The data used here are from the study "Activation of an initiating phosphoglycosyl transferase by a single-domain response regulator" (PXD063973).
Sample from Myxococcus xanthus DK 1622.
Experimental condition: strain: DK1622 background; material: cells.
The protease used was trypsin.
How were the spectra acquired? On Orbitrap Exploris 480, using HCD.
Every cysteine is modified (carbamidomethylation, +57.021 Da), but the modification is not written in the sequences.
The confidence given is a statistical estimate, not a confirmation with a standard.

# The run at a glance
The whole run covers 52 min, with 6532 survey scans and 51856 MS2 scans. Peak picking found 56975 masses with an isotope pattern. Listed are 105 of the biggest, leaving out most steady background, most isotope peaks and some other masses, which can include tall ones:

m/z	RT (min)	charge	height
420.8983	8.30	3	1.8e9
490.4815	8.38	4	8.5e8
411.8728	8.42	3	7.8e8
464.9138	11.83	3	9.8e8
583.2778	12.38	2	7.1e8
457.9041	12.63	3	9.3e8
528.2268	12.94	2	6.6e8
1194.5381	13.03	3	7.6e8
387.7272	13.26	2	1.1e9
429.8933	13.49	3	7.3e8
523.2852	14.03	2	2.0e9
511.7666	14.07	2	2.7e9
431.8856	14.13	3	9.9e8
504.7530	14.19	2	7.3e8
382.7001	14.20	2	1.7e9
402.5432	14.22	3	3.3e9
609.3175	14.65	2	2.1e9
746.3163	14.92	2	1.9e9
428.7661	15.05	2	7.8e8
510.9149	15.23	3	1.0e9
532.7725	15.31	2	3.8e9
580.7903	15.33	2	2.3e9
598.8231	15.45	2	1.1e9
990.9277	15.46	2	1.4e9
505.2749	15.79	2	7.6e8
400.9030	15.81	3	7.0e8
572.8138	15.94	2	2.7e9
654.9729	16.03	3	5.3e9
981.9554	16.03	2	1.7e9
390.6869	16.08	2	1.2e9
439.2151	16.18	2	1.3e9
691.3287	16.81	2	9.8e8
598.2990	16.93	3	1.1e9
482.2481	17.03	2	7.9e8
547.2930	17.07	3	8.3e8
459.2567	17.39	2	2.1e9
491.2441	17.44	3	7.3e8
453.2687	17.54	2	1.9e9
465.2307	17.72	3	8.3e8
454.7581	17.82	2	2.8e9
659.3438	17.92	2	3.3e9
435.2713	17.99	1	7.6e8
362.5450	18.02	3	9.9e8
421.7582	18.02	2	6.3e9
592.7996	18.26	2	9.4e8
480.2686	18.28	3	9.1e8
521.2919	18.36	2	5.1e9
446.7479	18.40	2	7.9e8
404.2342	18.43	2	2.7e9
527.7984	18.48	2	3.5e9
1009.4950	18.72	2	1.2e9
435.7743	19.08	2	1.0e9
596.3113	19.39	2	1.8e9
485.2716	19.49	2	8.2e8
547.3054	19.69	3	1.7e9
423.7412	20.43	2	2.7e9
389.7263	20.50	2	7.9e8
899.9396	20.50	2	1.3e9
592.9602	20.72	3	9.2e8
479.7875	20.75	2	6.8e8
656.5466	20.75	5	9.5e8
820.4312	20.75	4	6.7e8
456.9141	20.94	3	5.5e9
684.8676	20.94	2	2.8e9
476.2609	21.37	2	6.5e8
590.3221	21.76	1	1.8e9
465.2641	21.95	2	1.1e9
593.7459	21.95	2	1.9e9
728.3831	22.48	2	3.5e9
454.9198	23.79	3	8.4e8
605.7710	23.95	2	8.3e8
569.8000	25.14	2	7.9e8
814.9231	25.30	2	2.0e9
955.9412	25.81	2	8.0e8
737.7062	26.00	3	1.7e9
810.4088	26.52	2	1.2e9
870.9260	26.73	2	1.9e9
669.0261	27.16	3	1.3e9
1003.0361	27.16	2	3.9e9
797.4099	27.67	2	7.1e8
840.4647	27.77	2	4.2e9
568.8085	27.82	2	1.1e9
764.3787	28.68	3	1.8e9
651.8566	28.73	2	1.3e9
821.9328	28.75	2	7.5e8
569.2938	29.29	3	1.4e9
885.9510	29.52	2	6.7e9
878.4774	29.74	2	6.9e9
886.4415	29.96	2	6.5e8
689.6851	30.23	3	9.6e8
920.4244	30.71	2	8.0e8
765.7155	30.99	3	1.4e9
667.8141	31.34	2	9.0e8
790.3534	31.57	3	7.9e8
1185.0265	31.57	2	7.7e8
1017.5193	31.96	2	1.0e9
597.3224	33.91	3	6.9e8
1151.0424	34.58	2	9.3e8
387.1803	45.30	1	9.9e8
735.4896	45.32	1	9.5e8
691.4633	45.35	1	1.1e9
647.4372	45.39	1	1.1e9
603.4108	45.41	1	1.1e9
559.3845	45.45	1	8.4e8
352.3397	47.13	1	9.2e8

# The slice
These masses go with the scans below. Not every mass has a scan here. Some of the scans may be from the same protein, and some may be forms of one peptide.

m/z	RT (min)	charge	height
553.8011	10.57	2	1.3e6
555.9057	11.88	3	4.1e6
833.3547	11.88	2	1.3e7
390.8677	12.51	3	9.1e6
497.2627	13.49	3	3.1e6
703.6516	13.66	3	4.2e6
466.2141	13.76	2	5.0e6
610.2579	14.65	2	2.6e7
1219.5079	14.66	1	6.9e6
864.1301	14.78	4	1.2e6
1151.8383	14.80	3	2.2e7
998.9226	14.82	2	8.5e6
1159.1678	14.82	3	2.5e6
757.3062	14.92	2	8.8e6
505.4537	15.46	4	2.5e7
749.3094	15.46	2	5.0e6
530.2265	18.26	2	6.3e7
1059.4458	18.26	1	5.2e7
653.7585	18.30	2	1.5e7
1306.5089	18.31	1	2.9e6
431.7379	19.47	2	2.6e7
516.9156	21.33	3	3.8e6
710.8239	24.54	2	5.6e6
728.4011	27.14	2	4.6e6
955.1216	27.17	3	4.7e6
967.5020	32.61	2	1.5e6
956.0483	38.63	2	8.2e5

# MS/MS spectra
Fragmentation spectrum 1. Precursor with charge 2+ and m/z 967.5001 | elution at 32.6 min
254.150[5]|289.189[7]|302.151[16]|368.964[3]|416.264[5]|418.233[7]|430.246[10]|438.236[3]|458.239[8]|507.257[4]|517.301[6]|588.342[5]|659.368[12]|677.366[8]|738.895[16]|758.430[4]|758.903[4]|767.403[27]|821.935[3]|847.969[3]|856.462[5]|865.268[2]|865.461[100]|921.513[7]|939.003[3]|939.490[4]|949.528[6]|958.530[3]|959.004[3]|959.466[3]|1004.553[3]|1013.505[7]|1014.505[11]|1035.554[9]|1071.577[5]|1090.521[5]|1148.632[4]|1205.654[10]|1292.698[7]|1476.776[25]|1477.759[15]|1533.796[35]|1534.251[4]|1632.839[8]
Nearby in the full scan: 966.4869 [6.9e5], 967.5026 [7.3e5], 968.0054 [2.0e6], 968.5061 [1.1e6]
Best hit: GFPVGPSSGLNYVAAVEAAK
Assignment confidence: 99%
Next best: none found
Source protein: Cysteine synthase (MXAN_0992, Q1DDM0)
Peaks accounted for: y3 (289.189); y4 (418.233); y5 (517.301); y6 (588.342); y7 (659.368); y8 (758.430); y9 (921.513); y10 (1035.554); y11 (1148.632); y12 (1205.654); y13 (1292.698); y15 (1476.776); y15^2 (738.895); y16 (1533.796); y16^2 (767.403); y17 (1632.839); y18^2 (865.461); y19^2 (939.003); b3 (302.151); b5 (458.239); b11 (1013.505); y18-18^2 (856.462); a5 (430.246); parent-17^2 (959.004); internal PVG (254.150); internal PVGPS (438.236)

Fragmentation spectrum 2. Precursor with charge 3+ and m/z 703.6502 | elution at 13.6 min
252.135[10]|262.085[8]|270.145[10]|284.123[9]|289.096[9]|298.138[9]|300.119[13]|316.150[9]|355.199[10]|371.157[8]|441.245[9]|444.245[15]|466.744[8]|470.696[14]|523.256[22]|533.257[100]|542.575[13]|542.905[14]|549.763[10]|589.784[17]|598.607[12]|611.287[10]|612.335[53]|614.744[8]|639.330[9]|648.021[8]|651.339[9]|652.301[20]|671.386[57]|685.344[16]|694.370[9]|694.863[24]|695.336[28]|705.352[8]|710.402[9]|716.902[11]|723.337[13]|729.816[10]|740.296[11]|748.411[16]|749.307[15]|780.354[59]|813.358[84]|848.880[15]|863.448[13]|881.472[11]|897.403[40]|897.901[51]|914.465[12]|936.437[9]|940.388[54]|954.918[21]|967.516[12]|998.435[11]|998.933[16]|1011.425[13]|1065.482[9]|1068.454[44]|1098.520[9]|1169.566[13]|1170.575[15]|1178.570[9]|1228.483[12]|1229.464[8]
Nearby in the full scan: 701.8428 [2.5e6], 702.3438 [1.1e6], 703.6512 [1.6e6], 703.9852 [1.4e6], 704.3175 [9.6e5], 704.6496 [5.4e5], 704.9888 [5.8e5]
Best hit: KISDPAPATCGACGAEGSMTK
Assignment confidence: 99%
Next best: none found
Source protein: Regulatory protein, FmdB family (MXAN_3699, Q1D637)
Peaks accounted for: y5 (523.256); y6 (652.301); y7 (723.337); y8 (780.354); y9 (940.388); y9^2 (470.696); y10 (1011.425); y11 (1068.454); y12 (1228.483); y12^2 (614.744); y15^2 (749.307); b4 (444.245); b6 (612.335); b7^2 (355.199); b9 (881.472); b9^2 (441.245); b11 (1098.520); b11^2 (549.763); b12 (1169.566); y15-18^2 (740.296); b9-18 (863.448); b17-18^2 (813.358); internal PAT-18 (252.135); internal TC (262.085); internal PAT (270.145); internal DPA (284.123); internal CGA (289.096); internal ISD-18 (298.138); internal SDP (300.119); internal ISD (316.150); internal SDPA (371.157); b12 13C (1170.575)

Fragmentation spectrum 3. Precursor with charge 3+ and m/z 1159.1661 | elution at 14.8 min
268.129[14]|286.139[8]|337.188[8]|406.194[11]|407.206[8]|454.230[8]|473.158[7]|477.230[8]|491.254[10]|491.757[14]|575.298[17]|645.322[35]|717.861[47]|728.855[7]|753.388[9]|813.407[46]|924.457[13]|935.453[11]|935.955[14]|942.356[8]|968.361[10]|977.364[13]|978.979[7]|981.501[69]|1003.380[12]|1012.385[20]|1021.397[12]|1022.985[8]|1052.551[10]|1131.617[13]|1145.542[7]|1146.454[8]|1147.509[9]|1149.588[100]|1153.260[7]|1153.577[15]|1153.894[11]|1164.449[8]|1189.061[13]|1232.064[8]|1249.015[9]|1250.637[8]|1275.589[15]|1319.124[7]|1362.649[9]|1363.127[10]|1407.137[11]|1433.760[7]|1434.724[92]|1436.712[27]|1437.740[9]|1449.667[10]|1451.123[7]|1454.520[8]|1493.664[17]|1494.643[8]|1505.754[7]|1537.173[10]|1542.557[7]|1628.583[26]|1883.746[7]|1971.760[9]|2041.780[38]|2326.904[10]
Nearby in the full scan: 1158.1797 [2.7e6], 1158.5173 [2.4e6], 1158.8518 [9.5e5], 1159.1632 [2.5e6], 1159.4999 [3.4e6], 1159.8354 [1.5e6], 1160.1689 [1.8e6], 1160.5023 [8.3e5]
Best hit: no reliable match

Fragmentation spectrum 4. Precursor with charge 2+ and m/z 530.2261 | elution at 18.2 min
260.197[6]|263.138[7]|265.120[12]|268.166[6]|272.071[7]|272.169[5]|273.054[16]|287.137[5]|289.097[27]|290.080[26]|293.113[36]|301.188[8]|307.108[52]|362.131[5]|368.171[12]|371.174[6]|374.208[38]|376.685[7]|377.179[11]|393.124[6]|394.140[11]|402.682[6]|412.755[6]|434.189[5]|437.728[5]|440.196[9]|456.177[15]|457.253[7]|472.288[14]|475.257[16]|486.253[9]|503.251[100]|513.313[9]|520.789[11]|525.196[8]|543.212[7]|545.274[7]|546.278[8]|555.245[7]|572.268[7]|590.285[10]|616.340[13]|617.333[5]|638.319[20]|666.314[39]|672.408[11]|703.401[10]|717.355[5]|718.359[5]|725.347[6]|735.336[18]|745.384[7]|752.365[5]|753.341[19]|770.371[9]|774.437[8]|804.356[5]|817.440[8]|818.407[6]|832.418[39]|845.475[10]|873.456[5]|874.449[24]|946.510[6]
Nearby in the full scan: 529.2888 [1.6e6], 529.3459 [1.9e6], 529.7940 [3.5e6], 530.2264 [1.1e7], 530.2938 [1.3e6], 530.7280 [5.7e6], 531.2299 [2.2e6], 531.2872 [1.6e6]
Best hit: PIYEYSCQ
Assignment confidence: 95%
Next best: none found
Source protein: Regulatory protein, FmdB family (MXAN_3699, Q1D637)
Peaks accounted for: y2 (307.108); y3 (394.140); b3 (374.208); b4 (503.251); b5 (666.314); b6 (753.341); y2-18 (289.097); y2-17 (290.080); b6-18 (735.336); a4 (475.257); a5 (638.319); a6 (725.347); internal YEY (456.177); internal YEYS (543.212)

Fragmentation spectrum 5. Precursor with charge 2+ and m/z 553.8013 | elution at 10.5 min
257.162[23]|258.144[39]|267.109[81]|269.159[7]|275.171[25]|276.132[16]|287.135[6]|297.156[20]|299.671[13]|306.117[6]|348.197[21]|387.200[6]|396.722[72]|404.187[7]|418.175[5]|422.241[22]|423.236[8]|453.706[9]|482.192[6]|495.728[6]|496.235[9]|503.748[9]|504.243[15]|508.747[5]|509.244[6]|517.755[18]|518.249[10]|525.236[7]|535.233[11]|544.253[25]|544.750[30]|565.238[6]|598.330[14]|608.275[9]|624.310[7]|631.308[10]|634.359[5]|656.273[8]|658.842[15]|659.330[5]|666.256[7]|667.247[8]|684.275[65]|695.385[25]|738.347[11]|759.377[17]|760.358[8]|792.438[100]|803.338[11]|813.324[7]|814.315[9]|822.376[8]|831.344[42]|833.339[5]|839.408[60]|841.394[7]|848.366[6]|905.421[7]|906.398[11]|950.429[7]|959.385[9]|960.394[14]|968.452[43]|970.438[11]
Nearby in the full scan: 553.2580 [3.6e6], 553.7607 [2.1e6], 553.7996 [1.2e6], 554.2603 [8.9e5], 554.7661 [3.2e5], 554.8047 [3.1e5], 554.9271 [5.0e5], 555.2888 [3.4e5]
Best hit: AATAPPPPTGAR
Assignment confidence: 90%
Next best: none found
Source protein: Protein-glutamate methylesterase/protein-glutamine glutaminase 3 (cheB3, Q1CZL0)
Peaks accounted for: y6 (598.330); y6^2 (299.671); y7 (695.385); y7^2 (348.197); y8 (792.438); y8^2 (396.722); y4-17 (387.200); y9-18^2 (423.236); b4-18 (297.156)
Likely interfering peptide: HETNAMFQK, 2+, precursor 553.26. Ions: b2 (267.109); y2 (275.171); y3 (422.241); b6 (684.275); b7 (831.344); y7 (839.408); y8 (968.452)

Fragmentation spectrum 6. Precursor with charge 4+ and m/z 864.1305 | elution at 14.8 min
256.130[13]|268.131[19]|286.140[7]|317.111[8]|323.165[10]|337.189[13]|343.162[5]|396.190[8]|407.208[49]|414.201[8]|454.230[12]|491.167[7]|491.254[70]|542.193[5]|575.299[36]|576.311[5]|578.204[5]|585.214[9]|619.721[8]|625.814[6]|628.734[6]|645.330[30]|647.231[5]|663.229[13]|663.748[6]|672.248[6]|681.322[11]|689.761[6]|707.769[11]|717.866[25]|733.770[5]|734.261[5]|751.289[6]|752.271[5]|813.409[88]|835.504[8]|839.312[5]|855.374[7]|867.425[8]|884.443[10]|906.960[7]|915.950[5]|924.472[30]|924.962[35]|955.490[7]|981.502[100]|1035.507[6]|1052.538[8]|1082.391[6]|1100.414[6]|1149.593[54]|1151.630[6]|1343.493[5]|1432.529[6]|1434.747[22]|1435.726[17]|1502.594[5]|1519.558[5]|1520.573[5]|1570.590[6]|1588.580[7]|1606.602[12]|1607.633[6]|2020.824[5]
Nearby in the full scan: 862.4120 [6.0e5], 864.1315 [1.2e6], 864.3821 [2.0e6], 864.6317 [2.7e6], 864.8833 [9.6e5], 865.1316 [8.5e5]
Best hit: DGGSSSSSSSSSSSSSASSPASSAPSTPAPAPAPAASGDK
Assignment confidence: 90%
Next best: none found
Source protein: Regulatory protein, FmdB family (MXAN_3699, Q1D637)
Peaks accounted for: y7 (645.330); y7^2 (323.165); y9 (813.409); y9^2 (407.208); y10 (884.443); y11 (981.502); y11^2 (491.254); y12 (1052.538); y13 (1149.593); y13^2 (575.299); y14^2 (625.814); y16 (1434.747); y16^2 (717.866); y21^2 (924.472); b4 (317.111); b6 (491.167); b7 (578.204); b9 (752.271); b10 (839.312); b13 (1100.414); b17 (1432.529); b18 (1519.558); b19 (1606.602); y10-17 (867.425); y12-17 (1035.507); y21-17^2 (915.950); b8-18 (647.231); b9-18 (734.261); b13-18 (1082.391); b16-18 (1343.493); b19-18 (1588.580); internal SPA (256.130); internal PST-18 (268.131); internal PST (286.140); internal PAPA (337.189); internal ASSP (343.162); internal PASSA (414.201); internal PSTPA (454.230); b18 13C (1520.573)

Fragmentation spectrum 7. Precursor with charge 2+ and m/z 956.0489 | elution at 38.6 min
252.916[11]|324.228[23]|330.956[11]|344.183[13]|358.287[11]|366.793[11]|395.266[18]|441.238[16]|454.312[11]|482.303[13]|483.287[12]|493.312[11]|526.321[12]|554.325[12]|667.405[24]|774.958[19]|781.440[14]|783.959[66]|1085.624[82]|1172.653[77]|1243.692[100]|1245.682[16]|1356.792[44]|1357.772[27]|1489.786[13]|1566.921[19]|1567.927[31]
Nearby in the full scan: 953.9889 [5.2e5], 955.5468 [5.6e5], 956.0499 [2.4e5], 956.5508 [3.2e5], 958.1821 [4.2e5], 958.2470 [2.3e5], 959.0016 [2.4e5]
Best hit: TLEPLLASPVTAAELVTGK via the M+1 peak
Assignment confidence: 90%
Next best: none found
Source protein: ABC transporter, permease protein (MXAN_5583, Q1D0V1)
Peaks accounted for: y11 (1085.624); y12 (1172.653); y13 (1243.692); y14 (1356.792); y16 (1566.921); y16^2 (783.959); b3 (344.183); b4 (441.238); b5 (554.325); b6 (667.405); y16-18^2 (774.958); internal PLL (324.228); internal PLLA (395.266); internal PLLAS (482.303); y16 13C (1567.927)

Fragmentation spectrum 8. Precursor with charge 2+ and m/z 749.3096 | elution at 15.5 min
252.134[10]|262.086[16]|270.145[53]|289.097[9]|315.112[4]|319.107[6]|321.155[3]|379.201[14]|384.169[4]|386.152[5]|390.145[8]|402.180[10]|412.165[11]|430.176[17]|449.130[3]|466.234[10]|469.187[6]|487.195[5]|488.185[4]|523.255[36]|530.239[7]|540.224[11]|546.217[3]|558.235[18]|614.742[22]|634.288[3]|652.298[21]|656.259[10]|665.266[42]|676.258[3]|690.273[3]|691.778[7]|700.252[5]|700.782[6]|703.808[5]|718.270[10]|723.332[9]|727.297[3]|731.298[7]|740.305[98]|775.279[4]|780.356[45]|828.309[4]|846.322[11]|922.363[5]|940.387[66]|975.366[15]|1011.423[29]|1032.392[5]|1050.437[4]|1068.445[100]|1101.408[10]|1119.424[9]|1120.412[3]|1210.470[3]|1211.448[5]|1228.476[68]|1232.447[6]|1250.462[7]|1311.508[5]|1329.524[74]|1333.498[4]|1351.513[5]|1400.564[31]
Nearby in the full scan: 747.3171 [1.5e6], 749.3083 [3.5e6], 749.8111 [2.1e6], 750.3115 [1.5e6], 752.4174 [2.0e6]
Against scan 2, this peptide measures about 611.32 Da lighter. Shared peaks include scan 2's y6, y7, y8, y9, y10, y11, y12 and y12^2. Shifted by that mass: scan 2's b9 to 270.145 (b3 here), b11 to 487.195 (b5 here), b12 to 558.235 (b6 here).
Best hit: PATCGACGAEGSMTK
Assignment confidence: 99%
Next best: none found
Source protein: Regulatory protein, FmdB family (MXAN_3699, Q1D637)
Peaks accounted for: y3 (379.201); y4 (466.234); y5 (523.255); y6 (652.298); y7 (723.332); y8 (780.356); y9 (940.387); y10 (1011.423); y11 (1068.445); y12 (1228.476); y12^2 (614.742); y13 (1329.524); y13^2 (665.266); y14 (1400.564); y14^2 (700.782); b3 (270.145); b4 (430.176); b5 (487.195); b6 (558.235); b7 (718.270); b8 (775.279); b9 (846.322); b10 (975.366); b11 (1032.392); b12 (1119.424); b13 (1250.462); b14 (1351.513); y6-18 (634.288); y11-18 (1050.437); y12-18 (1210.470); y12-17 (1211.448); y13-18 (1311.508); y13-18^2 (656.259); y14-18^2 (691.778); b3-18 (252.134); b4-18 (412.165); b5-18 (469.187); b6-18 (540.224); b7-18 (700.252); b9-18 (828.309); b12-18 (1101.408); b13-18 (1232.447); b14-18 (1333.498); a4 (402.180); a6 (530.239); a7 (690.273); parent-18^2 (740.305); internal TC (262.086); internal CGA (289.097); internal TCG (319.107); internal ATCG (390.145); internal CGAC (449.130)

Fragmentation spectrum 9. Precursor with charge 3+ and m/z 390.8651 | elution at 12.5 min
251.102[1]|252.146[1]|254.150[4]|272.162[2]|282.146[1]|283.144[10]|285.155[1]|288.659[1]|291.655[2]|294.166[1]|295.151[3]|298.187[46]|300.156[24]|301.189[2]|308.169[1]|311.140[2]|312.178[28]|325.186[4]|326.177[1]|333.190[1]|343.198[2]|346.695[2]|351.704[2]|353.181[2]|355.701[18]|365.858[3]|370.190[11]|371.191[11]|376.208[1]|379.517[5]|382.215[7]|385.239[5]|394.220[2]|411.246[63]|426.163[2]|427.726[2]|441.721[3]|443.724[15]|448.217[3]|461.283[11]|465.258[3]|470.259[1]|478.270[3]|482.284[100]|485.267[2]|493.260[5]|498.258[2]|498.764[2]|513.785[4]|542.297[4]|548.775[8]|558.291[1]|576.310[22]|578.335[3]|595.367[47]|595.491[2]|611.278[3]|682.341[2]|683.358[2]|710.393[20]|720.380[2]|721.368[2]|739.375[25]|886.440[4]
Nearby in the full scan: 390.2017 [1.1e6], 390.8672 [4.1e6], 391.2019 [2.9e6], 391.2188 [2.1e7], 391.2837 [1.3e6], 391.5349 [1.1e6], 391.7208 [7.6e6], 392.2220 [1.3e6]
Best hit: unassigned

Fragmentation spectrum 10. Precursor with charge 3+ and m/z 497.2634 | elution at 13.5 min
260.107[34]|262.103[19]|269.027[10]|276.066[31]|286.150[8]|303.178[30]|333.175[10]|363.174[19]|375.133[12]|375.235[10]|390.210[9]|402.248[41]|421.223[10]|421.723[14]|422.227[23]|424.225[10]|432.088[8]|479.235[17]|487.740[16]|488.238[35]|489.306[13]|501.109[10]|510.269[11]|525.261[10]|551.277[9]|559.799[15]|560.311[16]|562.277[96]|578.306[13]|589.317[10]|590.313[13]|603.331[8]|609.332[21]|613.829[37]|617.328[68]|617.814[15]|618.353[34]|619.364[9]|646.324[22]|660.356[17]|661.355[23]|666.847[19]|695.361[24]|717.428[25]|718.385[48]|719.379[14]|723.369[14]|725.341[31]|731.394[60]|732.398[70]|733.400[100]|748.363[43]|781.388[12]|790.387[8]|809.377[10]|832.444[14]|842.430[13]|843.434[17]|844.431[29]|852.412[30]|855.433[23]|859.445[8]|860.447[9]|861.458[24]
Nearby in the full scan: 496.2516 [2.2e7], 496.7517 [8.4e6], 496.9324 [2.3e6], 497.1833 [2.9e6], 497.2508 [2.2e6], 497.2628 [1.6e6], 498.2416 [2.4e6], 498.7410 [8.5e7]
Best hit: none found

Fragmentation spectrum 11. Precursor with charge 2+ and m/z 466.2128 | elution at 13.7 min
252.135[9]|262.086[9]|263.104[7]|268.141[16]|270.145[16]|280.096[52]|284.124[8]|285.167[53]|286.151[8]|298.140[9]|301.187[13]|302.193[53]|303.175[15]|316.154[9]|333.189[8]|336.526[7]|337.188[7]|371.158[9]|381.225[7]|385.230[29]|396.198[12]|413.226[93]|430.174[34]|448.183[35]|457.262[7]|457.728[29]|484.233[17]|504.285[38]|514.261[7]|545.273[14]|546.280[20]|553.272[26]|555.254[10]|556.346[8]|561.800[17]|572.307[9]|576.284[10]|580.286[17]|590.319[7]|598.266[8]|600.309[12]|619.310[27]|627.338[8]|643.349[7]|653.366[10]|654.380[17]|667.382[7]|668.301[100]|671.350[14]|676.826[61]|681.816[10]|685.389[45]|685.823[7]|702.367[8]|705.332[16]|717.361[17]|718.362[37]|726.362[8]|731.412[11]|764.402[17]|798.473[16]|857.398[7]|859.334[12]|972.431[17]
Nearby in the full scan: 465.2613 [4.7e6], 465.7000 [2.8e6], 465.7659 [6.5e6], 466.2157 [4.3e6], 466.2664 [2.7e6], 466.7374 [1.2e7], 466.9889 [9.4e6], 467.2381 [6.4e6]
Best hit: ISDPAPATC
Assignment confidence: 45%
Next best: none found
Source protein: Regulatory protein, FmdB family (MXAN_3699, Q1D637), if the peptide is right
Peaks accounted for: y2 (280.096); y4 (448.183); b3 (316.154); b5 (484.233); y2-18 (262.086); y4-18 (430.174); y6-18 (598.266); b3-18 (298.140)

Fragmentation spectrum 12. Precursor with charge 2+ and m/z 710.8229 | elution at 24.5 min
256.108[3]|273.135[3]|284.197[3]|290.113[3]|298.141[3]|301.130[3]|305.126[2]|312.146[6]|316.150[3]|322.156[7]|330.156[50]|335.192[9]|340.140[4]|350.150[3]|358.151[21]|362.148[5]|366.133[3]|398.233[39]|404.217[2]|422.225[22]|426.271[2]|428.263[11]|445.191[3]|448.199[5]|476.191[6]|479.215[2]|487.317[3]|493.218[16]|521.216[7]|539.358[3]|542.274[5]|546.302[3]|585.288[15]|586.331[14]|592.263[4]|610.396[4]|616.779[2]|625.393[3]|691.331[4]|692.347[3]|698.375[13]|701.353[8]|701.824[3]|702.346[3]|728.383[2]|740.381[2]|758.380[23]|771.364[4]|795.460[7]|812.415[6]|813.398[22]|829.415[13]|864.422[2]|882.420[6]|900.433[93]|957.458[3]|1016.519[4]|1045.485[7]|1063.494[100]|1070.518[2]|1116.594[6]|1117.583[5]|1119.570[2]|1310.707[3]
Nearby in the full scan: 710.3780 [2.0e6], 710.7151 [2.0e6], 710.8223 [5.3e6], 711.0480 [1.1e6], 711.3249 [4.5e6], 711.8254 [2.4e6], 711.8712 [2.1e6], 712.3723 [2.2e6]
Best hit: GGGWYSDLYSSTK
Assignment confidence: 99%
Next best: none found
Source protein: Regulatory protein, FmdB family (MXAN_3699, Q1D637)
Peaks accounted for: y3 (335.192); y4 (422.225); y5 (585.288); y6 (698.375); y7 (813.398); y8 (900.433); y9 (1063.494); b4 (358.151); b5 (521.216); y4-18 (404.217); y8-18 (882.420); y9-18 (1045.485); y10-17^2 (616.779); b4-18 (340.140); a4 (330.156); a5 (493.218); parent-18^2 (701.824); internal GGW (301.130); internal WY-28 (322.156); internal WY (350.150); internal YSDL (479.215)
Likely interfering peptide: VTDEFVKPTVLAAGDGTPVGR, 3+, precursor 710.38. Ions: b3 (316.150); y4 (428.263); b4 (445.191); y6 (586.331); b5 (592.263); b6 (691.331); y7 (701.353); y8 (758.380); y9 (829.415); b10 (1116.594); y14 (1310.707)

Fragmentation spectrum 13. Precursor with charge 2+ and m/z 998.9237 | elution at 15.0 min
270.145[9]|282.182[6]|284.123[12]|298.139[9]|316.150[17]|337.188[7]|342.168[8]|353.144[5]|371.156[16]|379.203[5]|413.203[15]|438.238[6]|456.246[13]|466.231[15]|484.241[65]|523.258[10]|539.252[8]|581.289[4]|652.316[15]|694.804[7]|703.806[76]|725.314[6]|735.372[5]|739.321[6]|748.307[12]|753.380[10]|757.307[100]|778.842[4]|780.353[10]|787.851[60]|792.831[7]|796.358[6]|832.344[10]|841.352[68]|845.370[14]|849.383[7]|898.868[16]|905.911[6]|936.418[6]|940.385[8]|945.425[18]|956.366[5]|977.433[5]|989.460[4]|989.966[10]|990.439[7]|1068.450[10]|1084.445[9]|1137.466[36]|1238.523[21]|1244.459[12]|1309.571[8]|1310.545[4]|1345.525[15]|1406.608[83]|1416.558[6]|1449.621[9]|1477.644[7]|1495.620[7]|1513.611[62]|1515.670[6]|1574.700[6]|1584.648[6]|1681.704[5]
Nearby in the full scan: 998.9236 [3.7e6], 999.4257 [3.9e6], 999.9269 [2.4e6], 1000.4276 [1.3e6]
Best hit: ISDPAPATCGACGAEGSM(ox)TK
Assignment confidence: 99%
Next best: none found
Source protein: Regulatory protein, FmdB family (MXAN_3699, Q1D637)
Peaks accounted for: y5 (539.252); y7 (739.321); y8 (796.358); y11 (1084.445); y12 (1244.459); y13 (1345.525); y14 (1416.558); y15 (1513.611); y15^2 (757.307); y16 (1584.648); y16^2 (792.831); y17 (1681.704); y17^2 (841.352); y18^2 (898.868); b3 (316.150); b4 (413.203); b5 (484.241); b6 (581.289); b8 (753.380); y15-64 (1449.621); y15-18 (1495.620); y15-64^2 (725.314); y15-18^2 (748.307); y17-18^2 (832.344); b3-18 (298.139); b5-18 (466.231); b8-18 (735.372); a5 (456.246); internal PAT (270.145); internal DPA (284.123); internal PAPA (337.188); internal SDPA (371.156); internal PAPAT (438.238)

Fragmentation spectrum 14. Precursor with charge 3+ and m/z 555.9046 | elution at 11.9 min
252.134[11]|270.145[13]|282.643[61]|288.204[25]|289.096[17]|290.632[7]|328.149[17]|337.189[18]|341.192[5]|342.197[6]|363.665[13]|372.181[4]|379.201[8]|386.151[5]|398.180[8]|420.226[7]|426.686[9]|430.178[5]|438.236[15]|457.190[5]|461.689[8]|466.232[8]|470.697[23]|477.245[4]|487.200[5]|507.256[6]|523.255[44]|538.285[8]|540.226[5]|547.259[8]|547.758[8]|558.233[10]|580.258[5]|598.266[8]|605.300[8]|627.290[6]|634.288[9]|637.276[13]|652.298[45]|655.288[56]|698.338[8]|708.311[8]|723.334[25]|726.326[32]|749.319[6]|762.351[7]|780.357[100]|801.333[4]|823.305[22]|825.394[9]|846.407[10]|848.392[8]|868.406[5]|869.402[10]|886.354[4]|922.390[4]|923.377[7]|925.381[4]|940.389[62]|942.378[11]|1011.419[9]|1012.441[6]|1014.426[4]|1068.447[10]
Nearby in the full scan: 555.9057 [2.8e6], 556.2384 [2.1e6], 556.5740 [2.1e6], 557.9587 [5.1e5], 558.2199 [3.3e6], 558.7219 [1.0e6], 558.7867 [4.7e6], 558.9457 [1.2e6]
Compared with scan 8, this peptide measures about 168.09 Da heavier. The peaks in common include that scan's y4, y5, y6, y7, y8, y9, y10 and y11. Shifted by that mass: scan 8's b3 to 438.236 (b5 here), b4 to 598.266 (b6 here), b5 to 655.288 (b7 here), b6 to 726.326 (b8 here), b7 to 886.354 (b9 here).
Best hit: PAPATCGACGAEGSMTK
Assignment confidence: 99%
Next best: none found
Source protein: Regulatory protein, FmdB family (MXAN_3699, Q1D637)
Peaks accounted for: y3 (379.201); y4 (466.232); y5 (523.255); y6 (652.298); y7 (723.334); y8 (780.357); y9 (940.389); y9^2 (470.697); y10 (1011.419); y11 (1068.447); b4 (337.189); b5 (438.236); b6 (598.266); b7 (655.288); b8 (726.326); b9 (886.354); y6-18 (634.288); y8-18 (762.351); y9-18^2 (461.689); b5-18 (420.226); b6-18 (580.258); b7-18 (637.276); b8-18 (708.311); a7 (627.290); internal PAT-18 (252.134); internal PAT (270.145); internal CGA (289.096); internal PATC (430.178); internal PATCG (487.200); internal PATCGA (558.233)

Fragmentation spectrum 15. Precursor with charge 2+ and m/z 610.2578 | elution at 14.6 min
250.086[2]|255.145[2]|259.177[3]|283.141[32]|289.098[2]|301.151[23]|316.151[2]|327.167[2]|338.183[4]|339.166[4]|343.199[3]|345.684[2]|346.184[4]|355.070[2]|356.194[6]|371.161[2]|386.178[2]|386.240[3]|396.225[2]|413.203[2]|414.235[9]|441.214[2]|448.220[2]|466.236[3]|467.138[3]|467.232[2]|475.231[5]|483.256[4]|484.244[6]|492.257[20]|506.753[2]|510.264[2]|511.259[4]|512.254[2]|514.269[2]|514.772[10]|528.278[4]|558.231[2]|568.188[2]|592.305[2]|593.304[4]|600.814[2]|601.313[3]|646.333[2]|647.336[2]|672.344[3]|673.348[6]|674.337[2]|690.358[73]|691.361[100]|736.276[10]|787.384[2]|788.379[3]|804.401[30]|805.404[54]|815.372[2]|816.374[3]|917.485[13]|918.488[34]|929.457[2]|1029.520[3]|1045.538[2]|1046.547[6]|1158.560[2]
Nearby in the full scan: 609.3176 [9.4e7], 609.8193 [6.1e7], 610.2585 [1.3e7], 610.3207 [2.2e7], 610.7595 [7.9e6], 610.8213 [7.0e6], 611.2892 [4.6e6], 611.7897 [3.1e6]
Relative to scan 13, the neutral mass is about 777.33 Da lighter. Recurring here: that scan's b3, b4 and b5. Moved by the same mass: that scan's y12 to 467.138 (y4 here), y13 to 568.188 (y5 here), y15 to 736.276 (y7 here).
Best hit: ISDPAPATCGAC
Assignment confidence: 90%
Next best: none found
Source protein: Regulatory protein, FmdB family (MXAN_3699, Q1D637)
Peaks accounted for: y2 (250.086); y4 (467.138); y5 (568.188); y7 (736.276); b3 (316.151); b4 (413.203); b5 (484.244); y3-18 (289.098)

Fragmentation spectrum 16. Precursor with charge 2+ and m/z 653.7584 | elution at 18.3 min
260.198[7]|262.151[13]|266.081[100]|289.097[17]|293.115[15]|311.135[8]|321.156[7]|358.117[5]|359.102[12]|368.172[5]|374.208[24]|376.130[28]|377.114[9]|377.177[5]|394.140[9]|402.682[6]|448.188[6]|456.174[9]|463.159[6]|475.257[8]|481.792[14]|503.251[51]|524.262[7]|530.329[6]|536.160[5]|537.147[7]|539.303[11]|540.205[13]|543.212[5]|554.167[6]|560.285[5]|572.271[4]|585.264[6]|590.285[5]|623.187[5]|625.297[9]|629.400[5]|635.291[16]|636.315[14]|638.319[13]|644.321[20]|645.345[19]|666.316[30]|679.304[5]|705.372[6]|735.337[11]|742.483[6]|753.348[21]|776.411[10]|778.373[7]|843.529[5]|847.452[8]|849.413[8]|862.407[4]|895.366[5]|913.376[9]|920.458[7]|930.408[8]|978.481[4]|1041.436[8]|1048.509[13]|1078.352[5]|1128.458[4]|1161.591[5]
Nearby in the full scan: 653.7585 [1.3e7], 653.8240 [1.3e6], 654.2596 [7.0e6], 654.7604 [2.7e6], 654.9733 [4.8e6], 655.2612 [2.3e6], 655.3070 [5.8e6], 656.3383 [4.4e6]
Relative to scan 4, this peptide measures about 247.06 Da heavier. Shared peaks include that scan's b3, b4, b5 and b6. Shifted by that mass: scan 4's y2 to 554.167 (y4 here).
Best hit: PIYEYSCQSC
Assignment confidence: 99%
Next best: none found
Source protein: Regulatory protein, FmdB family (MXAN_3699, Q1D637)
Peaks accounted for: y2 (266.081); y3 (394.140); y4 (554.167); b3 (374.208); b4 (503.251); b5 (666.316); b6 (753.348); b7 (913.376); b8 (1041.436); y3-18 (376.130); y3-17 (377.114); y4-18 (536.160); y4-17 (537.147); y5-18 (623.187); b6-18 (735.337); b7-18 (895.366); a4 (475.257); a5 (638.319); internal CQ (289.097); internal YE (293.115); internal YEY (456.174); internal SCQS (463.159); internal YEYS (543.212)

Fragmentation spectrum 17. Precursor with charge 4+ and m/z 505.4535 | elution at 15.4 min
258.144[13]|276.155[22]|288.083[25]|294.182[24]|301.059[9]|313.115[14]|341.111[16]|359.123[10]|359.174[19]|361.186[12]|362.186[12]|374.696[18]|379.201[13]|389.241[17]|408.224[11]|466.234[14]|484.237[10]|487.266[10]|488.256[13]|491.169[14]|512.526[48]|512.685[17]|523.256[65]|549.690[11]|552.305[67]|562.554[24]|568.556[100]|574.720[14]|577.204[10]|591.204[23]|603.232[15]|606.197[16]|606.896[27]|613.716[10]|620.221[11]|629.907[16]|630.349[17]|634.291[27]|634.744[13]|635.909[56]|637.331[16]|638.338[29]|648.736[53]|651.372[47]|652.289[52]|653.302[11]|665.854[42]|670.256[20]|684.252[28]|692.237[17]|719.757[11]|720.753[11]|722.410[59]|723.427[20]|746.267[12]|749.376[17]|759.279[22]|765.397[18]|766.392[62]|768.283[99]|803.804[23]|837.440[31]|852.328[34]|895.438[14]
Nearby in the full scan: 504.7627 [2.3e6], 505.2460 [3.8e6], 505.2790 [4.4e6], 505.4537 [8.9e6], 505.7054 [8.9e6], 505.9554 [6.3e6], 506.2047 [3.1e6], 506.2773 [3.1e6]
Best hit: ISDPAPATCGACGAEGSMTK + a calcium ion in place of two protons (+37.947 Da) (site open)
Assignment confidence: 40%
Next best: none found
Source protein: Regulatory protein, FmdB family (MXAN_3699, Q1D637), if the peptide is right
Peaks accounted for: y3 (379.201); y4 (466.234); y5 (523.256); y14^2 (719.757); y15^2 (768.283); y16^2 (803.804); y17^2 (852.328); b5 (484.237); y3-18 (361.186); y15-18^2 (759.279)

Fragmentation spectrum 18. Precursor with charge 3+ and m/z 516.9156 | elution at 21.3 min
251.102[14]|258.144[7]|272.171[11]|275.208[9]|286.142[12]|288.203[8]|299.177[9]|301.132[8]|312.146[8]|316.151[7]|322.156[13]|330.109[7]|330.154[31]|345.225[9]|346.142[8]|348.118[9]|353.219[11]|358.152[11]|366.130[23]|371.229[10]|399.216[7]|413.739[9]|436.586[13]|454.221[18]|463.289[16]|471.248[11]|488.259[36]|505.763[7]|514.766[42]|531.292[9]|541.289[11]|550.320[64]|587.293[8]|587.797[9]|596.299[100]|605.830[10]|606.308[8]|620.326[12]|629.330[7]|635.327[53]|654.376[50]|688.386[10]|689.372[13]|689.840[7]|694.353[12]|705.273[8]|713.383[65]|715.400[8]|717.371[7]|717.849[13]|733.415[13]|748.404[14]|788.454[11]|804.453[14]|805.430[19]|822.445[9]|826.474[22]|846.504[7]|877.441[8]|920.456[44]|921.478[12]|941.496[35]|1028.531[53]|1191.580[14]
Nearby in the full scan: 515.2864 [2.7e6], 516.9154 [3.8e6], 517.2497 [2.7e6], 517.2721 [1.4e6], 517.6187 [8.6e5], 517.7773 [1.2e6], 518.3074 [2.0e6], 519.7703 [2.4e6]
Against scan 12, this peptide measures about 128.09 Da heavier. The peaks in common include scan 12's b4. Moved by the same mass: that scan's y3 to 463.289 (y4 here), y4 to 550.320 (y5 here), y5 to 713.383 (y6 here), y6 to 826.474 (y7 here), y7 to 941.496 (y8 here).
Best hit: GGGWYSDLYSSTKK
Assignment confidence: 99%
Next best: none found
Source protein: Regulatory protein, FmdB family (MXAN_3699, Q1D637)
Peaks accounted for: y2 (275.208); y4 (463.289); y5 (550.320); y6 (713.383); y7 (826.474); y7^2 (413.739); y8 (941.496); y8^2 (471.248); y9 (1028.531); y9^2 (514.766); y10 (1191.580); y10^2 (596.299); y12^2 (717.849); b4 (358.152); y9-18^2 (505.763); y10-18^2 (587.293); b7-18 (705.273); a4 (330.154); internal YS (251.102); internal GGW (301.132); internal SDL (316.151); internal YSD-18 (348.118); internal YSD (366.130); y10-18^2 13C (587.797)

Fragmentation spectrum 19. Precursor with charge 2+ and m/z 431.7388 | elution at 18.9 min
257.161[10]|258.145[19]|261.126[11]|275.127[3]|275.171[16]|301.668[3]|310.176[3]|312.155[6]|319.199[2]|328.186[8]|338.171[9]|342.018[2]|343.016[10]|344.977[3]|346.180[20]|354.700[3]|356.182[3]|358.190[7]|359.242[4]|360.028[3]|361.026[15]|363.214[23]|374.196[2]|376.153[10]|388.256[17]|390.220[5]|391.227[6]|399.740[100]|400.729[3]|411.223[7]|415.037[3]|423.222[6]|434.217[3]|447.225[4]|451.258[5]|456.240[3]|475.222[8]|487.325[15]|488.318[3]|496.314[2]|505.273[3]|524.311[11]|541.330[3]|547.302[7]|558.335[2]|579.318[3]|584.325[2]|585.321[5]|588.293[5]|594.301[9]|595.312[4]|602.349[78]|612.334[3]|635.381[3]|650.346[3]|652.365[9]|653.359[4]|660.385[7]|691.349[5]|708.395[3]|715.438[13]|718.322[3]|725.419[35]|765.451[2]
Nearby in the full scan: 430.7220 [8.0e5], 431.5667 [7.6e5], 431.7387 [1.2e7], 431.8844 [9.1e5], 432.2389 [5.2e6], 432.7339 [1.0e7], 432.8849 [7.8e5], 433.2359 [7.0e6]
Best hit: M(ox)IDVLQK
Assignment confidence: 99%
Next best: none found
Source protein: Regulatory protein, FmdB family (MXAN_3699, Q1D637)
Peaks accounted for: y2 (275.171); y3 (388.256); y4 (487.325); y5 (602.349); y6 (715.438); b2 (261.126); b3 (376.153); b4 (475.222); y2-18 (257.161); y2-17 (258.145); y5-17 (585.321); b3-64 (312.155); b4-64 (411.223); b5-64 (524.311); b6-64 (652.365); a4 (447.225); parent-64^2 (399.740); parent-17^2 (423.222); internal IDV (328.186)

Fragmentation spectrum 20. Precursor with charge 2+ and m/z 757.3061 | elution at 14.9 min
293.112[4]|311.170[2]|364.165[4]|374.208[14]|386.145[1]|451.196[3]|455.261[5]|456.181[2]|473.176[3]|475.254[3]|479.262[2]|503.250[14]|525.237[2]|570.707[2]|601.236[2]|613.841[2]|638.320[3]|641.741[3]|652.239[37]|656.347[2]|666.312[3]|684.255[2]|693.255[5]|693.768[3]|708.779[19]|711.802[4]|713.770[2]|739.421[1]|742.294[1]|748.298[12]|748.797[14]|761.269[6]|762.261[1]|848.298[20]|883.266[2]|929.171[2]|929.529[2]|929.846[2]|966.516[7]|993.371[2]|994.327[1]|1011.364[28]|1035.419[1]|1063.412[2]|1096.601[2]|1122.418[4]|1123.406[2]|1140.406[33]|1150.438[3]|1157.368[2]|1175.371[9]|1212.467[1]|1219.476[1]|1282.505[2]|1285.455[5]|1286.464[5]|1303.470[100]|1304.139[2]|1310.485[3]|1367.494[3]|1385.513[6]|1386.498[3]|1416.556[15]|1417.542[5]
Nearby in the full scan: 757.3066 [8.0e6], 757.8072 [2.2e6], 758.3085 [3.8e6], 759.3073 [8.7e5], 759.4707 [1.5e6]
Best hit: unassigned

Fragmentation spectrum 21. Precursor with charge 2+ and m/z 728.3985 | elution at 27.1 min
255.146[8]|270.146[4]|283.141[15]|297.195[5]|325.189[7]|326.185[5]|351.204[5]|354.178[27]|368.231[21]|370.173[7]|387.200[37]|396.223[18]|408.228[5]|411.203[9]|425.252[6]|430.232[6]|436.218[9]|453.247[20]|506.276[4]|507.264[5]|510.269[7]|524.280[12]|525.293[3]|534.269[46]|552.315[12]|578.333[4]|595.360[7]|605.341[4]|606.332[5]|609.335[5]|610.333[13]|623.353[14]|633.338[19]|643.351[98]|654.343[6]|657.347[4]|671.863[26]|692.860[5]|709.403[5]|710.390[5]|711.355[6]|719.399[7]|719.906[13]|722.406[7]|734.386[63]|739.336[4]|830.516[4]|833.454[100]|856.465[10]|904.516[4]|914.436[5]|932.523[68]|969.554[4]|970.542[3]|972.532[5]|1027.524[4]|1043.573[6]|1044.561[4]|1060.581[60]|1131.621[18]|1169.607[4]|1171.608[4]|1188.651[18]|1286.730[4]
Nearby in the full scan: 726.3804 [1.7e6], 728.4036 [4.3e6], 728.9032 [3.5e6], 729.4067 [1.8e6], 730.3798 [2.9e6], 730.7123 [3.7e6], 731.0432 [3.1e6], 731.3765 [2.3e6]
Best hit: LGPGAQVVTVFPDR
Assignment confidence: 99%
Next best: none found
Source protein: Cysteine synthase (MXAN_0992, Q1DDM0)
Peaks accounted for: y3 (387.200); y4 (534.269); y5 (633.338); y6 (734.386); y7 (833.454); y8 (932.523); y9 (1060.581); y10 (1131.621); y11 (1188.651); y12^2 (643.351); y13^2 (671.863); b4 (325.189); b5 (396.223); b6 (524.280); b7 (623.353); y3-17 (370.173); y7-18^2 (408.228); y11-17 (1171.608); b6-18 (506.276); b7-18 (605.341); b7-17 (606.332); a4 (297.195); a5 (368.231); a7 (595.360); parent-18^2 (719.399); internal GPGA (283.141); internal PGAQ (354.178); internal PGAQV (453.247); internal PGAQVV (552.315)

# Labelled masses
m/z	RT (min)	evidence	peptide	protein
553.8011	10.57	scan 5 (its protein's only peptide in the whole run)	AATAPPPPTGAR	cheB3 (rests on one peptide)
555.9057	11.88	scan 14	PAPATCGACGAEGSMTK	Regulatory protein, FmdB family (Q1D637)
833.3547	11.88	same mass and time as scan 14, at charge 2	PAPATCGACGAEGSMTK	Regulatory protein, FmdB family (Q1D637)
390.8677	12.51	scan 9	unlabelled	-
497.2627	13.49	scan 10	unlabelled	-
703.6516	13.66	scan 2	KISDPAPATCGACGAEGSMTK	Regulatory protein, FmdB family (Q1D637)
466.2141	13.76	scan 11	ISDPAPATC (only a guess)	Regulatory protein, FmdB family (Q1D637), if the peptide is right
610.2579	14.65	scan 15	ISDPAPATCGAC	Regulatory protein, FmdB family (Q1D637)
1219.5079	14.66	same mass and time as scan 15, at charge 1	ISDPAPATCGAC	Regulatory protein, FmdB family (Q1D637)
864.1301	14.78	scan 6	DGGSSSSSSSSSSSSSASSPASSAPSTPAPAPAPAASGDK	Regulatory protein, FmdB family (Q1D637)
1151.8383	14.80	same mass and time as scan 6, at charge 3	DGGSSSSSSSSSSSSSASSPASSAPSTPAPAPAPAASGDK	Regulatory protein, FmdB family (Q1D637)
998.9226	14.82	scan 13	ISDPAPATCGACGAEGSM(ox)TK	Regulatory protein, FmdB family (Q1D637)
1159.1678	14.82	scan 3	unlabelled	-
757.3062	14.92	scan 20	unlabelled	-
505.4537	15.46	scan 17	ISDPAPATCGACGAEGSMTK, carrying a calcium ion in place of two protons (+37.947 Da) at an undetermined site (only a guess)	Regulatory protein, FmdB family (Q1D637), if the peptide is right
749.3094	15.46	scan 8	PATCGACGAEGSMTK	Regulatory protein, FmdB family (Q1D637)
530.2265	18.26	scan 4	PIYEYSCQ	Regulatory protein, FmdB family (Q1D637)
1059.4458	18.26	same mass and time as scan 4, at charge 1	PIYEYSCQ	Regulatory protein, FmdB family (Q1D637)
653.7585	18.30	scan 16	PIYEYSCQSC	Regulatory protein, FmdB family (Q1D637)
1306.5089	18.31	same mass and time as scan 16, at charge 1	PIYEYSCQSC	Regulatory protein, FmdB family (Q1D637)
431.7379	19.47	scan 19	M(ox)IDVLQK	Regulatory protein, FmdB family (Q1D637)
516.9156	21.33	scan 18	GGGWYSDLYSSTKK	Regulatory protein, FmdB family (Q1D637)
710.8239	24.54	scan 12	GGGWYSDLYSSTK	Regulatory protein, FmdB family (Q1D637)
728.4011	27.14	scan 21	LGPGAQVVTVFPDR	Cysteine synthase (Q1DDM0)
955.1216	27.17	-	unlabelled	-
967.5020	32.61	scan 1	GFPVGPSSGLNYVAAVEAAK	Cysteine synthase (Q1DDM0)
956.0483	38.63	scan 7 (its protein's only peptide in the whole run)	TLEPLLASPVTAAELVTGK via the M+1 peak	ABC transporter, permease protein (Q1D0V1) (rests on one peptide)

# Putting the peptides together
- Scans 1 and 21: 2 peptides of Cysteine synthase (MXAN_0992, Q1DDM0). These scans cover residues 266-285 and 287-300 of its 321 residues.
- Scans 2, 4, 6, 8, 12, 13, 14, 15, 16, 18 and 19: 11 peptides of Regulatory protein, FmdB family (MXAN_3699, Q1D637). These scans cover residues 2-11, 14-40 and 51-104 of its 105 residues. Scans 11 and 17 may belong here too.